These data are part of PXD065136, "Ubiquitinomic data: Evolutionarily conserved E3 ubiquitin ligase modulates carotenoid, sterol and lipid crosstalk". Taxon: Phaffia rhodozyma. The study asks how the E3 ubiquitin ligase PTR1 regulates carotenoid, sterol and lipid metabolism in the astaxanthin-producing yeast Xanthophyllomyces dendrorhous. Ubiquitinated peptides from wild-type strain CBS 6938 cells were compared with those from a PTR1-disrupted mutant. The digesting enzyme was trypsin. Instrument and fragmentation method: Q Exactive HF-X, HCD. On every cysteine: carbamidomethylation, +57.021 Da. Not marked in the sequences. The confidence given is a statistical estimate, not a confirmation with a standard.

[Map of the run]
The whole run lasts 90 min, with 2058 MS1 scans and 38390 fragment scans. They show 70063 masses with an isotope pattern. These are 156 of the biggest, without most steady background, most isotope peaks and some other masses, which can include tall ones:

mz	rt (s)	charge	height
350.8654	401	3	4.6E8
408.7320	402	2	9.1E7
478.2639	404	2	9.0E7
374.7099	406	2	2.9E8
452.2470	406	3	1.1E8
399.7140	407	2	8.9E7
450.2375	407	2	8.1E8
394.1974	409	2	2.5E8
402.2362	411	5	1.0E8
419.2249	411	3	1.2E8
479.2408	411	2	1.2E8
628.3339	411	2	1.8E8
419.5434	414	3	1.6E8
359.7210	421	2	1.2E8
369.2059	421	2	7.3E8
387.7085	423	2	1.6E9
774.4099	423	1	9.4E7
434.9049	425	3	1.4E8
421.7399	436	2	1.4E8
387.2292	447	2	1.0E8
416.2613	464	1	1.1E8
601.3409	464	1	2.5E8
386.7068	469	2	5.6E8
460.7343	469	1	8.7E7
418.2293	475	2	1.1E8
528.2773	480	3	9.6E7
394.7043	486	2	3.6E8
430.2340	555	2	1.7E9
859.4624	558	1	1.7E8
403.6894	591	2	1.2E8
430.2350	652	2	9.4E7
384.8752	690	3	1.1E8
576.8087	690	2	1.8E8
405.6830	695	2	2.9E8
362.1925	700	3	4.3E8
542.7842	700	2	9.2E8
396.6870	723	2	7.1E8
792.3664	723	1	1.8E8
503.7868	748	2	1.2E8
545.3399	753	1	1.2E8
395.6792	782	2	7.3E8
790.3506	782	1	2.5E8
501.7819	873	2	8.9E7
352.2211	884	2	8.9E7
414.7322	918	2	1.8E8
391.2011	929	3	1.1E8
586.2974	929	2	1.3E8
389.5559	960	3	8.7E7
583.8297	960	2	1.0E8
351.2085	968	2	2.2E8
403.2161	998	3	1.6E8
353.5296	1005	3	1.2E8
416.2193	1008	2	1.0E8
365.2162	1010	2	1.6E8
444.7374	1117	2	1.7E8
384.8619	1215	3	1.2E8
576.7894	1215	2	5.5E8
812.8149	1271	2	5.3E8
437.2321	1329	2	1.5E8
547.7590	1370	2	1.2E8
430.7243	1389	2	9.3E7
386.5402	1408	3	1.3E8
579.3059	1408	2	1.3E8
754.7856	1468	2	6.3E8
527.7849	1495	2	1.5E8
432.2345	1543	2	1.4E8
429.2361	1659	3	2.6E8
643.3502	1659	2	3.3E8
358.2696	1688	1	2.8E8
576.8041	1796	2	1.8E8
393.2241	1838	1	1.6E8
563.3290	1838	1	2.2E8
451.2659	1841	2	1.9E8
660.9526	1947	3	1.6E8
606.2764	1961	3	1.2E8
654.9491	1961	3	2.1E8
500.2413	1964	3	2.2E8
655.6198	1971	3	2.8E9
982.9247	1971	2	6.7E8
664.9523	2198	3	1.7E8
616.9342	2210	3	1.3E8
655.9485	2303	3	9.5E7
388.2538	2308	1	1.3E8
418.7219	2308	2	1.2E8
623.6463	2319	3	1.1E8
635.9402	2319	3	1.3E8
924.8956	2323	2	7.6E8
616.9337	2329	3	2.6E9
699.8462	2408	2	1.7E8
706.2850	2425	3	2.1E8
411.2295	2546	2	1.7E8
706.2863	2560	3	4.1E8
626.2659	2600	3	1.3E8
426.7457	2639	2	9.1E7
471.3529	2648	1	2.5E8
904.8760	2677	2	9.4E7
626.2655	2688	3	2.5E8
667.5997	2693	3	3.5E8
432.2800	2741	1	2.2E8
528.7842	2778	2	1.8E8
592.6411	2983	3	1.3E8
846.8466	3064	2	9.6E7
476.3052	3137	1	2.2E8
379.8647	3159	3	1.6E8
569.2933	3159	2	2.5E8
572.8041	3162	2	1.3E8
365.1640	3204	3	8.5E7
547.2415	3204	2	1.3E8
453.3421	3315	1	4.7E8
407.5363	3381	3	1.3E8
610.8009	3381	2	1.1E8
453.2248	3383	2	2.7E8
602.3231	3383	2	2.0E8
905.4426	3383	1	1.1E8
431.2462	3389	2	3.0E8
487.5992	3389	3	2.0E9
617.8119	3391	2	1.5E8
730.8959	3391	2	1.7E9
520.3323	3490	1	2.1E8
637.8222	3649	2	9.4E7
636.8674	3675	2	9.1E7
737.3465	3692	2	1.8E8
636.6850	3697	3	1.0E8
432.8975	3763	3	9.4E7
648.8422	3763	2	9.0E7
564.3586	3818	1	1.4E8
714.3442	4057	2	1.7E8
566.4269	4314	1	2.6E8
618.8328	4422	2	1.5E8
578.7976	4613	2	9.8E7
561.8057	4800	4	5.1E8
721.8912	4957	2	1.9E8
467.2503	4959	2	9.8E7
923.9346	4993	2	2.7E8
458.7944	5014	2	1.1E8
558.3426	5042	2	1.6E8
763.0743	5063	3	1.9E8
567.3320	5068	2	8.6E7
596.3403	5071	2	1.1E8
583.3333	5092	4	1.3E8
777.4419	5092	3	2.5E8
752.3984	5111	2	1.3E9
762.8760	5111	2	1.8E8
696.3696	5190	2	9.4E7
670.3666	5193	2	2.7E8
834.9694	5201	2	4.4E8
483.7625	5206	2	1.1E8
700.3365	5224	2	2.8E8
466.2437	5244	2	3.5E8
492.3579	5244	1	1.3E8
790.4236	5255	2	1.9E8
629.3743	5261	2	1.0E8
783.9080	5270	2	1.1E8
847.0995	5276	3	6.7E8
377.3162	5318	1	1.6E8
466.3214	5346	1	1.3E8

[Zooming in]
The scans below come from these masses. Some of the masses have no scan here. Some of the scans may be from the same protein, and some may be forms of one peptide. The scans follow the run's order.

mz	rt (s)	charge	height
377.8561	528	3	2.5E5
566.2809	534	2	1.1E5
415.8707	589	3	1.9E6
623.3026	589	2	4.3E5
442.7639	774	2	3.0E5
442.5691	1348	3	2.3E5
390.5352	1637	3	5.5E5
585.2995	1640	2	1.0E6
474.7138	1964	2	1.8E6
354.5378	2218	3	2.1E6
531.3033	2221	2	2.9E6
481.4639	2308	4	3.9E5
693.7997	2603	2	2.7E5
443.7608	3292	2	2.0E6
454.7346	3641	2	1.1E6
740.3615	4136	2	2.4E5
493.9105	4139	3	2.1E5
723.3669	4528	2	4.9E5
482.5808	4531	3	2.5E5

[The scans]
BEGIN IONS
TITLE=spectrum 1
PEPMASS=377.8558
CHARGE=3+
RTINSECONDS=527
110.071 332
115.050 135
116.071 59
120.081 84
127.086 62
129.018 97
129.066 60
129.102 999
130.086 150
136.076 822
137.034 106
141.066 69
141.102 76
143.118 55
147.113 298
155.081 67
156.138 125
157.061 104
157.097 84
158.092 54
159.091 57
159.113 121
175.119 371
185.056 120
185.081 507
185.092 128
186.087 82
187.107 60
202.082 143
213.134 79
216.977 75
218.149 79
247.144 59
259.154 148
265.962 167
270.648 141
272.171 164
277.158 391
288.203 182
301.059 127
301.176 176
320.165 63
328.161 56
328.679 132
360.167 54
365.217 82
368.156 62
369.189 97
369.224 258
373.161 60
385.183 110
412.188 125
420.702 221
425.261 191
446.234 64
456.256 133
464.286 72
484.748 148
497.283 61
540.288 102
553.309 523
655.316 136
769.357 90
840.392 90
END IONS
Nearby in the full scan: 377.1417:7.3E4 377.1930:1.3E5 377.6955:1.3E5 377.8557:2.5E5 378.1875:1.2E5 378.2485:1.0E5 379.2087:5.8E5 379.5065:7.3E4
Best candidate: YKANDDHIR (0.99)
Source protein: Zuotin and related molecular chaperones (DnaJ superfamily), contains DNA-binding domains (A0A0F7SL72, Phaffia rhodozyma)
Fragment matches:
mz,ion
110.07,Imm-H
136.08,Imm-Y
158.09,y1-NH3
175.12,y1
213.13,y3^2
270.65,y4^2
288.20,y2
328.16,y5^2
385.18,y6^2
412.19,y7-NH3^2
420.70,y7^2
425.26,y3
484.75,y8^2
540.29,y4
655.32,y5
769.36,y6
840.39,y7

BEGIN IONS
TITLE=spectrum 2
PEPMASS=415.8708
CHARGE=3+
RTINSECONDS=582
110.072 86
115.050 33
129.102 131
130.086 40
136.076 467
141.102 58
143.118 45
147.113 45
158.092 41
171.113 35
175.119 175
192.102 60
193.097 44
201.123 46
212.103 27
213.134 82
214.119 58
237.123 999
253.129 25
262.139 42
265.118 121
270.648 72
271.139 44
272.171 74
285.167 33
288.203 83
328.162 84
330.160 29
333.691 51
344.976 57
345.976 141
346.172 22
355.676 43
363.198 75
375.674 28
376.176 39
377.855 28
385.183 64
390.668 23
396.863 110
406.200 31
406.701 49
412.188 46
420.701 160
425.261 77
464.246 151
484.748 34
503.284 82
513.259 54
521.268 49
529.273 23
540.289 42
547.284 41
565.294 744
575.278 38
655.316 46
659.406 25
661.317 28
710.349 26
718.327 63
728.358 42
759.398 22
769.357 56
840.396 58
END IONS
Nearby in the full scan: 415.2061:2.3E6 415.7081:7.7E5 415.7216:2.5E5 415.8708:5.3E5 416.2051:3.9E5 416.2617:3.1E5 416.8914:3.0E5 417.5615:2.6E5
Against scan 1, this peptide measures about 114.04 Da heavier. Recurring here: that scan's y4, y4^2, y5, y5^2, y6, y6^2, y7 and y7^2.
Best candidate: YK[+114.0429]ANDDHIR (0.99)
Source protein: Zuotin and related molecular chaperones (DnaJ superfamily), contains DNA-binding domains (A0A0F7SL72, Phaffia rhodozyma)
Fragment matches:
mz,ion
110.07,Imm-H
136.08,Imm-Y
158.09,y1-NH3
175.12,y1
213.13,y3^2
270.65,y4^2
288.20,y2
328.16,y5^2
376.18,y6-H2O^2
385.18,y6^2
412.19,y7-NH3^2
420.70,y7^2
425.26,y3
540.29,y4
655.32,y5
769.36,y6
840.40,y7

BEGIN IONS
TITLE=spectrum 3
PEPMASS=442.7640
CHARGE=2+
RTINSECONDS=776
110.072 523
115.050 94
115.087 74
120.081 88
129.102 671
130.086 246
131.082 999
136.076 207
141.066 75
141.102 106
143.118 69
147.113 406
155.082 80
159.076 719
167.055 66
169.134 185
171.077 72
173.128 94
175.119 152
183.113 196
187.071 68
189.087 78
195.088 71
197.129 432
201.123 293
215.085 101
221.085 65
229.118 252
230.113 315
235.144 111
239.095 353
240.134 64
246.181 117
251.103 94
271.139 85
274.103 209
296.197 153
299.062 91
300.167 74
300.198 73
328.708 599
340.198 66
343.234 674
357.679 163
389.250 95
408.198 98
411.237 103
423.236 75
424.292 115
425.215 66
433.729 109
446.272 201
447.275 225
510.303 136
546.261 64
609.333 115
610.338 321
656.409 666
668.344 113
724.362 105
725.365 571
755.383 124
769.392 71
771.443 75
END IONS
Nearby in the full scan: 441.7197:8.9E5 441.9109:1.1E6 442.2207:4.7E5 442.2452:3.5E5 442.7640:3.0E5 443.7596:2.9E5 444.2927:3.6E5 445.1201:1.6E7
Best candidate: LDPK[+114.0429]AVK (0.70) / IDPK[+114.0429]AVK (0.25)
Leucine and isoleucine cannot be told apart here.
Source protein: Zuotin and related molecular chaperones (DnaJ superfamily), contains DNA-binding domains (A0A0F7SL72, Phaffia rhodozyma)
Fragment matches for the leading candidate:
mz,ion
129.10,y1-H2O
130.09,y1-NH3
147.11,y1
201.12,a2
229.12,b2
246.18,y2
328.71,y5^2
411.24,internal PK[+114.0429]A
510.30,internal PK[+114.0429]AV
656.41,y5
771.44,y6

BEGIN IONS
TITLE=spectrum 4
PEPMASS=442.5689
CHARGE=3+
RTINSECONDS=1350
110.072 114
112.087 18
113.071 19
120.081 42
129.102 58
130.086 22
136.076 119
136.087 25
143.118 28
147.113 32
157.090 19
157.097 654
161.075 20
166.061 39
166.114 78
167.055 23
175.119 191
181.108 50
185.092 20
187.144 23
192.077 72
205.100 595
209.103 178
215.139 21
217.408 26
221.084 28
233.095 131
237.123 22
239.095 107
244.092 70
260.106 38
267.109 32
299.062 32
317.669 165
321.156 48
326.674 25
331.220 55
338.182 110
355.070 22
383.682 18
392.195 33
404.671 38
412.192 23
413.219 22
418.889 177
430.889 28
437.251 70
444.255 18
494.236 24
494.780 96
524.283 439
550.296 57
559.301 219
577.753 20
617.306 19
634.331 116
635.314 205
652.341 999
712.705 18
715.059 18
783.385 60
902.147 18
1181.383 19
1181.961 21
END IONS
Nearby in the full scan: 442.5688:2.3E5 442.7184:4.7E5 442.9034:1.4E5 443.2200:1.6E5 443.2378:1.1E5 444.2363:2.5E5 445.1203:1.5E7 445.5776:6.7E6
Best candidate: AHETLTNLDRR (0.99)
Source protein: Zuotin and related molecular chaperones (DnaJ superfamily), contains DNA-binding domains (A0A0F7SL72, Phaffia rhodozyma)
Fragment matches:
mz,ion
110.07,Imm-H
112.09,Imm-R-NH3
166.11,y2^2
175.12,y1
181.11,a2
209.10,b2
331.22,y2
418.89,y10^3
444.26,y7^2
494.78,y8^2
550.30,y9-H2O^2
559.30,y9^2
635.31,b6-H2O
Probably co-isolated: TMQSVYR/2 at m/z 442.72, with b2 233.10, y2 338.18, y3 437.25, y4 524.28, y5 652.34, y6 783.39

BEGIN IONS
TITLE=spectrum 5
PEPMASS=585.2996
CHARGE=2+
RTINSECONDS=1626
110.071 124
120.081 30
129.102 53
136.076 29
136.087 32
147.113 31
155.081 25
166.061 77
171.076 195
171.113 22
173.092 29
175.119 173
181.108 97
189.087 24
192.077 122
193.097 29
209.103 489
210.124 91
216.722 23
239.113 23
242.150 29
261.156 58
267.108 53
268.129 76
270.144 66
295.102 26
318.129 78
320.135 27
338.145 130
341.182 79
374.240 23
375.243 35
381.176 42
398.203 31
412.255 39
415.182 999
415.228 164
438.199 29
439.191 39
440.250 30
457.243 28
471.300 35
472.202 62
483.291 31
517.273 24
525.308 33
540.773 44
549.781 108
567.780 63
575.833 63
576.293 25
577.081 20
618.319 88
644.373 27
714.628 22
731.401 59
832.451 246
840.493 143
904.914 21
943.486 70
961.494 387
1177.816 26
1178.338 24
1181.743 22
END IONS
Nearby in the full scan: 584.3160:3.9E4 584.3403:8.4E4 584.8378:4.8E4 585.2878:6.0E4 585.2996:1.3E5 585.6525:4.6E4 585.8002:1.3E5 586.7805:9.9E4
Best candidate: AHETLTNLDR (0.99)
Source protein: Zuotin and related molecular chaperones (DnaJ superfamily), contains DNA-binding domains (A0A0F7SL72, Phaffia rhodozyma)
Fragment matches:
mz,ion
110.07,Imm-H
175.12,y1
181.11,a2
209.10,b2
320.14,b3-H2O
338.15,b3
439.19,b4
517.27,y4
540.77,y9-H2O^2
549.78,y9^2
576.29,precursor-H2O^2
618.32,y5
731.40,y6
832.45,y7
943.49,y8-H2O
961.49,y8

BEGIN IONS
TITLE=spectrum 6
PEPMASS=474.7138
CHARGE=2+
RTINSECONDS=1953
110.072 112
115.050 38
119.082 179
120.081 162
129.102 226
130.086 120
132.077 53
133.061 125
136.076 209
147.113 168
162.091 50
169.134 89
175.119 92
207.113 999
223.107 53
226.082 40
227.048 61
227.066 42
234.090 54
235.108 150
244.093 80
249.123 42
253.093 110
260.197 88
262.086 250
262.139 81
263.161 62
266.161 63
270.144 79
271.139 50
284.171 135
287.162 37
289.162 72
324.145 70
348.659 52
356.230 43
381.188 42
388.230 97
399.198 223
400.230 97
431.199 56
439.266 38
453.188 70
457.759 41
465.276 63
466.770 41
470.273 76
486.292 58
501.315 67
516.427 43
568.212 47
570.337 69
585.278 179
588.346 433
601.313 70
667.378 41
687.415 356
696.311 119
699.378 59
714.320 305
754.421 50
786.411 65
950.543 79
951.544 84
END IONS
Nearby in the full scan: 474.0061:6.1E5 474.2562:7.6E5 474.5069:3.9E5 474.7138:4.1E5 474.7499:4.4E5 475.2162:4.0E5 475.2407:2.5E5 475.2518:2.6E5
Best candidate: SFEWHDK (0.99)
Source protein: Zuotin and related molecular chaperones (DnaJ superfamily), contains DNA-binding domains (A0A0F7SL72, Phaffia rhodozyma)
Fragment matches:
mz,ion
110.07,Imm-H
120.08,Imm-F
129.10,y1-H2O
130.09,y1-NH3
147.11,y1
207.11,a2
235.11,b2
262.14,y2
348.66,y5-H2O^2
381.19,y3-H2O
399.20,y3
431.20,y6^2
453.19,internal EWH
568.21,internal EWHD
585.28,y4
696.31,y5-H2O
714.32,y5
Probably co-isolated: YSEGLPGAR/2 at m/z 475.24, with y1 175.12, y4 400.23, y6 570.34, y7 699.38, y8 786.41

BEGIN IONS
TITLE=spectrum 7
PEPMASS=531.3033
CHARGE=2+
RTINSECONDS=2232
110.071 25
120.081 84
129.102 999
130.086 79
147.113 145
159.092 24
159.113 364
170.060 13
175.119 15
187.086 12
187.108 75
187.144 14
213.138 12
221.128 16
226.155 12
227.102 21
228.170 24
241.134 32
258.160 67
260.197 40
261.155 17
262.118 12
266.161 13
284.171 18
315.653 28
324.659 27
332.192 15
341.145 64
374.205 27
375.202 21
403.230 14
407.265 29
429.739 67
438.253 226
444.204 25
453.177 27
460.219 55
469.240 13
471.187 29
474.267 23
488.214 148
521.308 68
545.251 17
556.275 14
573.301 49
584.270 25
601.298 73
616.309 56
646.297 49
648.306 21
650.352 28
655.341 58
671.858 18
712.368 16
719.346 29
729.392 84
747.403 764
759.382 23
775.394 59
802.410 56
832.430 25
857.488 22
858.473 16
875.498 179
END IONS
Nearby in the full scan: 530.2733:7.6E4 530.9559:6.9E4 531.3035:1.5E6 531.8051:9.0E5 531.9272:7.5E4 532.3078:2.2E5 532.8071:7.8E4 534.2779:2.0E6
Best candidate: SVKPENFIK (0.99)
Source protein: Zuotin and related molecular chaperones (DnaJ superfamily), contains DNA-binding domains (A0A0F7SL72, Phaffia rhodozyma)
Fragment matches:
mz,ion
120.08,Imm-F
129.10,y1-H2O
130.09,y1-NH3
147.11,y1
159.11,a2
187.11,b2
226.16,internal KP
227.10,internal PE
228.17,internal VK
260.20,y2
261.16,y4^2
262.12,internal NF
341.15,internal PEN
374.21,y6^2
375.20,internal NFI
407.27,y3
429.74,y7-NH3^2
438.25,y7^2
469.24,internal KPEN
521.31,y4
601.30,internal PENFI
650.35,y5
655.34,b6
729.39,y6-H2O
747.40,y6
802.41,b7
857.49,y7-H2O
858.47,y7-NH3
875.50,y7
Probably co-isolated: WVSDVAAAGGK/2 at m/z 530.78, with y4 332.19, y5 403.23, y6 474.27, b4 488.21, y9 775.39

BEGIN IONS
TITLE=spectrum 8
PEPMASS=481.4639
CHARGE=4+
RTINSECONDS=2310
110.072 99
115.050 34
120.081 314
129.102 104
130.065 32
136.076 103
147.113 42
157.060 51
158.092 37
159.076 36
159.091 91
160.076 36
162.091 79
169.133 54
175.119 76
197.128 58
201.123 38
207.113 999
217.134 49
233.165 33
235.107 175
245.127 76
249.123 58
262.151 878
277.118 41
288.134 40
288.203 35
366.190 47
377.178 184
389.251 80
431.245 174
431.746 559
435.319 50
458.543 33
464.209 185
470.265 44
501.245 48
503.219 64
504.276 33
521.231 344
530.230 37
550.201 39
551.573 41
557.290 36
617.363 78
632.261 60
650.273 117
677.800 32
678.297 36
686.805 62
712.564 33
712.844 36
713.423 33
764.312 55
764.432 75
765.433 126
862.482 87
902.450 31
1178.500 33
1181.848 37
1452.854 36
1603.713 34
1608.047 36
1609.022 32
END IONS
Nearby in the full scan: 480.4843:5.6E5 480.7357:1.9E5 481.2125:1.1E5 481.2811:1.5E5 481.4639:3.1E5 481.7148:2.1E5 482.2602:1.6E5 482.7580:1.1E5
Best candidate: SFEWHDKEVNEGSDSR selected as M+1 (0.99)
Source protein: Zuotin and related molecular chaperones (DnaJ superfamily), contains DNA-binding domains (A0A0F7SL72, Phaffia rhodozyma)
Fragment matches:
mz,ion
110.07,Imm-H
120.08,Imm-F
158.09,y1-NH3
159.09,Imm-W
175.12,y1
207.11,a2
235.11,b2
245.13,y2-NH3
249.12,internal FE-CO
262.15,y2
277.12,internal FE
377.18,y3
464.21,y4
503.22,y5-H2O
521.23,y5
530.23,b8^2
632.26,y6-H2O
650.27,y6
677.80,y12-H2O^2
678.30,y12-NH3^2
686.81,y12^2
764.31,y7

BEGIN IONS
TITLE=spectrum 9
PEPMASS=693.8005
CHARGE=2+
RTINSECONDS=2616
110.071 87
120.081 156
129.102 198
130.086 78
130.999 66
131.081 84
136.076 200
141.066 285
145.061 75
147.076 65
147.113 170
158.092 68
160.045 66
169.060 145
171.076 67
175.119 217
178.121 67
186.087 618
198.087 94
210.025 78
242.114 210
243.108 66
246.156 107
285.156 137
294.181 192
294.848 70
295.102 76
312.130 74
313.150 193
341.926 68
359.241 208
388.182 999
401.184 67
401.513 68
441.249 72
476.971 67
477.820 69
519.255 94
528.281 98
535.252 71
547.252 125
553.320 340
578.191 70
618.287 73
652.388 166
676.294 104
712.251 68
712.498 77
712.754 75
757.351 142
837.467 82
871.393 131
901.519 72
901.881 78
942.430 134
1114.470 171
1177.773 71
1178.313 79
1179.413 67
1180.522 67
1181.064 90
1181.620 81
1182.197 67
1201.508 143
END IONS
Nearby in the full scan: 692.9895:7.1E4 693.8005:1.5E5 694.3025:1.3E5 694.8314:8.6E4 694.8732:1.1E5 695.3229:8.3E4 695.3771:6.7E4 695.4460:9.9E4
Best candidate: ANSGDANNDSFFK (0.99)
Source protein: Zuotin and related molecular chaperones (DnaJ superfamily), contains DNA-binding domains (A0A0F7SL72, Phaffia rhodozyma)
Fragment matches:
mz,ion
120.08,Imm-F
129.10,y1-H2O
130.09,y1-NH3
147.11,y1
158.09,a2
169.06,b2-NH3
186.09,b2
294.18,y2
312.13,b4-H2O
441.25,y3
528.28,y4
757.35,y6
871.39,y7
942.43,y8
1114.47,y10
1201.51,y11

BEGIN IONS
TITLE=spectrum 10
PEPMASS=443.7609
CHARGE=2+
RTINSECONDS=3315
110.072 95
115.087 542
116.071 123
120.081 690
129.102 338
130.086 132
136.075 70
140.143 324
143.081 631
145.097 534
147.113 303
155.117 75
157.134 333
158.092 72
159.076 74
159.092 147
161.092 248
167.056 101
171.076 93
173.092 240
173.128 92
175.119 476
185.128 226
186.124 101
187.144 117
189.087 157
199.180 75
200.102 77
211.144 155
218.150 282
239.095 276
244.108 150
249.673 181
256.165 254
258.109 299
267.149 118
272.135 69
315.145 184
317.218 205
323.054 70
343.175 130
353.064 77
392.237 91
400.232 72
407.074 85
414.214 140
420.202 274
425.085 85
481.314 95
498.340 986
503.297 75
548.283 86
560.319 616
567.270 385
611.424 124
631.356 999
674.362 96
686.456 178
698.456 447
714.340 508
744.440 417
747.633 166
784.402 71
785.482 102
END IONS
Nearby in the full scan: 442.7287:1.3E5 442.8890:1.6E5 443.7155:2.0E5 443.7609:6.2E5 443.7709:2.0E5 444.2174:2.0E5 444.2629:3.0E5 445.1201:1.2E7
Best candidate: AALAGWVAK (0.99)
Source protein: Zuotin and related molecular chaperones (DnaJ superfamily), contains DNA-binding domains (A0A0F7SL72, Phaffia rhodozyma)
Fragment matches:
mz,ion
115.09,a2
129.10,y1-H2O
130.09,y1-NH3
143.08,b2
147.11,y1
159.09,Imm-W
218.15,y2
256.17,b3
315.15,internal AGW
317.22,y3
343.18,internal GWV
414.21,internal AGWV
503.30,y4
560.32,y5
631.36,y6
744.44,y7

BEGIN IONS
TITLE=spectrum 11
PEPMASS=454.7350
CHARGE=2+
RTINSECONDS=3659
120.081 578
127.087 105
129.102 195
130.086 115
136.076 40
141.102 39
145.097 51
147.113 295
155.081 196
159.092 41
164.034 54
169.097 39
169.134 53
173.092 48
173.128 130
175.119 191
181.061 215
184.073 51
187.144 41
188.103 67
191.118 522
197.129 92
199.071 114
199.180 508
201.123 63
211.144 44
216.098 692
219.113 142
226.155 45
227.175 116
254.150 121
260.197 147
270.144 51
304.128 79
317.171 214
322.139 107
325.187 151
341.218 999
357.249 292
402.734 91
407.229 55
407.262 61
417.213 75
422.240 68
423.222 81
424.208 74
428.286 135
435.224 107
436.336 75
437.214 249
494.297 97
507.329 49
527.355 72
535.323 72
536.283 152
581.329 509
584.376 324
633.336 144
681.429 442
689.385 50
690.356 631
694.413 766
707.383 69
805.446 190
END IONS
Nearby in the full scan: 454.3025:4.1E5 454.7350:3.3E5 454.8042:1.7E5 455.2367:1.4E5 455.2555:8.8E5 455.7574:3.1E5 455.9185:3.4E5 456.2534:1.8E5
Best candidate: AFGPVFDR (0.99)
Source protein: Zuotin and related molecular chaperones (DnaJ superfamily), contains DNA-binding domains (A0A0F7SL72, Phaffia rhodozyma)
Fragment matches:
mz,ion
120.08,Imm-F
175.12,y1
191.12,a2
219.11,b2
254.15,internal GPV
317.17,y5^2
437.21,y3
536.28,y4
633.34,y5
690.36,y6
Probably co-isolated: SQISSFLK/2 at m/z 455.26, with y1 147.11, b2 216.10, y2 260.20, y3 407.26, y4 494.30, y5 581.33, y6 694.41

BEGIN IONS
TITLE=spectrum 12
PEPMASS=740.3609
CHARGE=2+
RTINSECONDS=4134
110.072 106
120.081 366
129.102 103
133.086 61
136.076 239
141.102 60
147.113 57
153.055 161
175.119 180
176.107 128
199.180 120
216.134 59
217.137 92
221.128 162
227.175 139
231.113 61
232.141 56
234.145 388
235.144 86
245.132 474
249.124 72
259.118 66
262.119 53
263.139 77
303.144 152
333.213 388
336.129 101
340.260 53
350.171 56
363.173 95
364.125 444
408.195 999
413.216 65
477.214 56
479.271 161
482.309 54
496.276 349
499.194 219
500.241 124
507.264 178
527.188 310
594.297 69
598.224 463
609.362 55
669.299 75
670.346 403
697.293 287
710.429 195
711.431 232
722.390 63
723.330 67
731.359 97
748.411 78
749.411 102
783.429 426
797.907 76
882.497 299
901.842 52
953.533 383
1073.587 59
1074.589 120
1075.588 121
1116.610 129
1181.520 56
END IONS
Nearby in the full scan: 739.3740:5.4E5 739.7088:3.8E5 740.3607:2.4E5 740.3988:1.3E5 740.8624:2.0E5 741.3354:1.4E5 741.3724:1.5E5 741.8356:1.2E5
Best candidate: [-17.0265]-QDHYAVLGLGHMR (0.99)
Source protein: Zuotin and related molecular chaperones (DnaJ superfamily), contains DNA-binding domains (A0A0F7SL72, Phaffia rhodozyma)
Fragment matches:
mz,ion
110.07,Imm-H
136.08,Imm-Y
175.12,y1
336.13,a3
364.13,b3
499.19,a4
500.24,y4
527.19,b4
598.22,b5
669.30,a6
670.35,y6
697.29,b6
731.36,precursor-H2O^2
783.43,y7
882.50,y8
953.53,y9

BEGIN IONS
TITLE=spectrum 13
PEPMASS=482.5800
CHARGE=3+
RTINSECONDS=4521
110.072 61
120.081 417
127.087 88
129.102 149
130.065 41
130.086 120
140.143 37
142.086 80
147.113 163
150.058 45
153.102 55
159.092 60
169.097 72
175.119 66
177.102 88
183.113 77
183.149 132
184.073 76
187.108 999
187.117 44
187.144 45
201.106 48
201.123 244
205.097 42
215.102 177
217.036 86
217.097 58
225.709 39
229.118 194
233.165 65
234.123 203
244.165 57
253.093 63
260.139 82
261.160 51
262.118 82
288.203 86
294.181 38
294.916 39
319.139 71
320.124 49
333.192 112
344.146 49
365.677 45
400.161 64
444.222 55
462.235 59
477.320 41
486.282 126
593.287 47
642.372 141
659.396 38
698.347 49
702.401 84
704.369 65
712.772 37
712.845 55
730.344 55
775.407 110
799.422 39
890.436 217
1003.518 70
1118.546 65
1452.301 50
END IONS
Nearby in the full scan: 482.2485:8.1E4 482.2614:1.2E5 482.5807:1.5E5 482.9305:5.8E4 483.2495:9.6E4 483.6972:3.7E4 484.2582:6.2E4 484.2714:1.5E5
Best candidate: DVLDLDAK[+114.0429]EWK (0.99)
Source protein: Zuotin and related molecular chaperones (DnaJ superfamily), contains DNA-binding domains (A0A0F7SL72, Phaffia rhodozyma)
Fragment matches:
mz,ion
129.10,y1-H2O
130.09,y1-NH3
147.11,y1
159.09,Imm-W
187.11,a2
215.10,b2
333.19,y2
344.15,internal DLD
444.22,y3-H2O
462.24,y3
704.37,y4
775.41,y5
890.44,y6
1003.52,y7
1118.55,y8

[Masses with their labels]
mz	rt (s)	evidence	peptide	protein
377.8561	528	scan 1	YKANDDHIR	Zuotin and related molecular chaperones (DnaJ superfamily), contains DNA-binding domains (A0A0F7SL72)
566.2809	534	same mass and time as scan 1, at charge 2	YKANDDHIR	Zuotin and related molecular chaperones (DnaJ superfamily), contains DNA-binding domains (A0A0F7SL72)
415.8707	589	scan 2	YK[+114.0429]ANDDHIR	Zuotin and related molecular chaperones (DnaJ superfamily), contains DNA-binding domains (A0A0F7SL72)
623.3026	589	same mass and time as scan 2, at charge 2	YK[+114.0429]ANDDHIR	Zuotin and related molecular chaperones (DnaJ superfamily), contains DNA-binding domains (A0A0F7SL72)
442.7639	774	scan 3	LDPK[+114.0429]AVK (I or L uncertain)	Zuotin and related molecular chaperones (DnaJ superfamily), contains DNA-binding domains (A0A0F7SL72)
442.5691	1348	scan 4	AHETLTNLDRR	Zuotin and related molecular chaperones (DnaJ superfamily), contains DNA-binding domains (A0A0F7SL72)
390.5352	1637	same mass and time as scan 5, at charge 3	AHETLTNLDR	Zuotin and related molecular chaperones (DnaJ superfamily), contains DNA-binding domains (A0A0F7SL72)
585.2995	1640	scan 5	AHETLTNLDR	Zuotin and related molecular chaperones (DnaJ superfamily), contains DNA-binding domains (A0A0F7SL72)
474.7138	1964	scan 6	SFEWHDK	Zuotin and related molecular chaperones (DnaJ superfamily), contains DNA-binding domains (A0A0F7SL72)
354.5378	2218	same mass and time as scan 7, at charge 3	SVKPENFIK	Zuotin and related molecular chaperones (DnaJ superfamily), contains DNA-binding domains (A0A0F7SL72)
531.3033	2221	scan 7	SVKPENFIK	Zuotin and related molecular chaperones (DnaJ superfamily), contains DNA-binding domains (A0A0F7SL72)
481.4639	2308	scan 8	SFEWHDKEVNEGSDSR selected as M+1	Zuotin and related molecular chaperones (DnaJ superfamily), contains DNA-binding domains (A0A0F7SL72)
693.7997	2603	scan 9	ANSGDANNDSFFK	Zuotin and related molecular chaperones (DnaJ superfamily), contains DNA-binding domains (A0A0F7SL72)
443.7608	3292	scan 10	AALAGWVAK	Zuotin and related molecular chaperones (DnaJ superfamily), contains DNA-binding domains (A0A0F7SL72)
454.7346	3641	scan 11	AFGPVFDR	Zuotin and related molecular chaperones (DnaJ superfamily), contains DNA-binding domains (A0A0F7SL72)
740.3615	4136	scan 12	[-17.0265]-QDHYAVLGLGHMR	Zuotin and related molecular chaperones (DnaJ superfamily), contains DNA-binding domains (A0A0F7SL72)
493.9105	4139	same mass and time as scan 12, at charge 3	[-17.0265]-QDHYAVLGLGHMR	Zuotin and related molecular chaperones (DnaJ superfamily), contains DNA-binding domains (A0A0F7SL72)
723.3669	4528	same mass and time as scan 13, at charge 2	DVLDLDAK[+114.0429]EWK	Zuotin and related molecular chaperones (DnaJ superfamily), contains DNA-binding domains (A0A0F7SL72)
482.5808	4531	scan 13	DVLDLDAK[+114.0429]EWK	Zuotin and related molecular chaperones (DnaJ superfamily), contains DNA-binding domains (A0A0F7SL72)

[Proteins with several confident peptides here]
- Scans 1, 2, 3, 4, 5, 6, 7, 8, 9, 10, 11, 12 and 13: 12 peptides of Zuotin and related molecular chaperones (DnaJ superfamily), contains DNA-binding domains (A0A0F7SL72, Phaffia rhodozyma). These scans cover residues 94-104, 106-127, 143-155, 160-170, 189-205, 243-258, 321-327 and 436-444 of its 474 residues.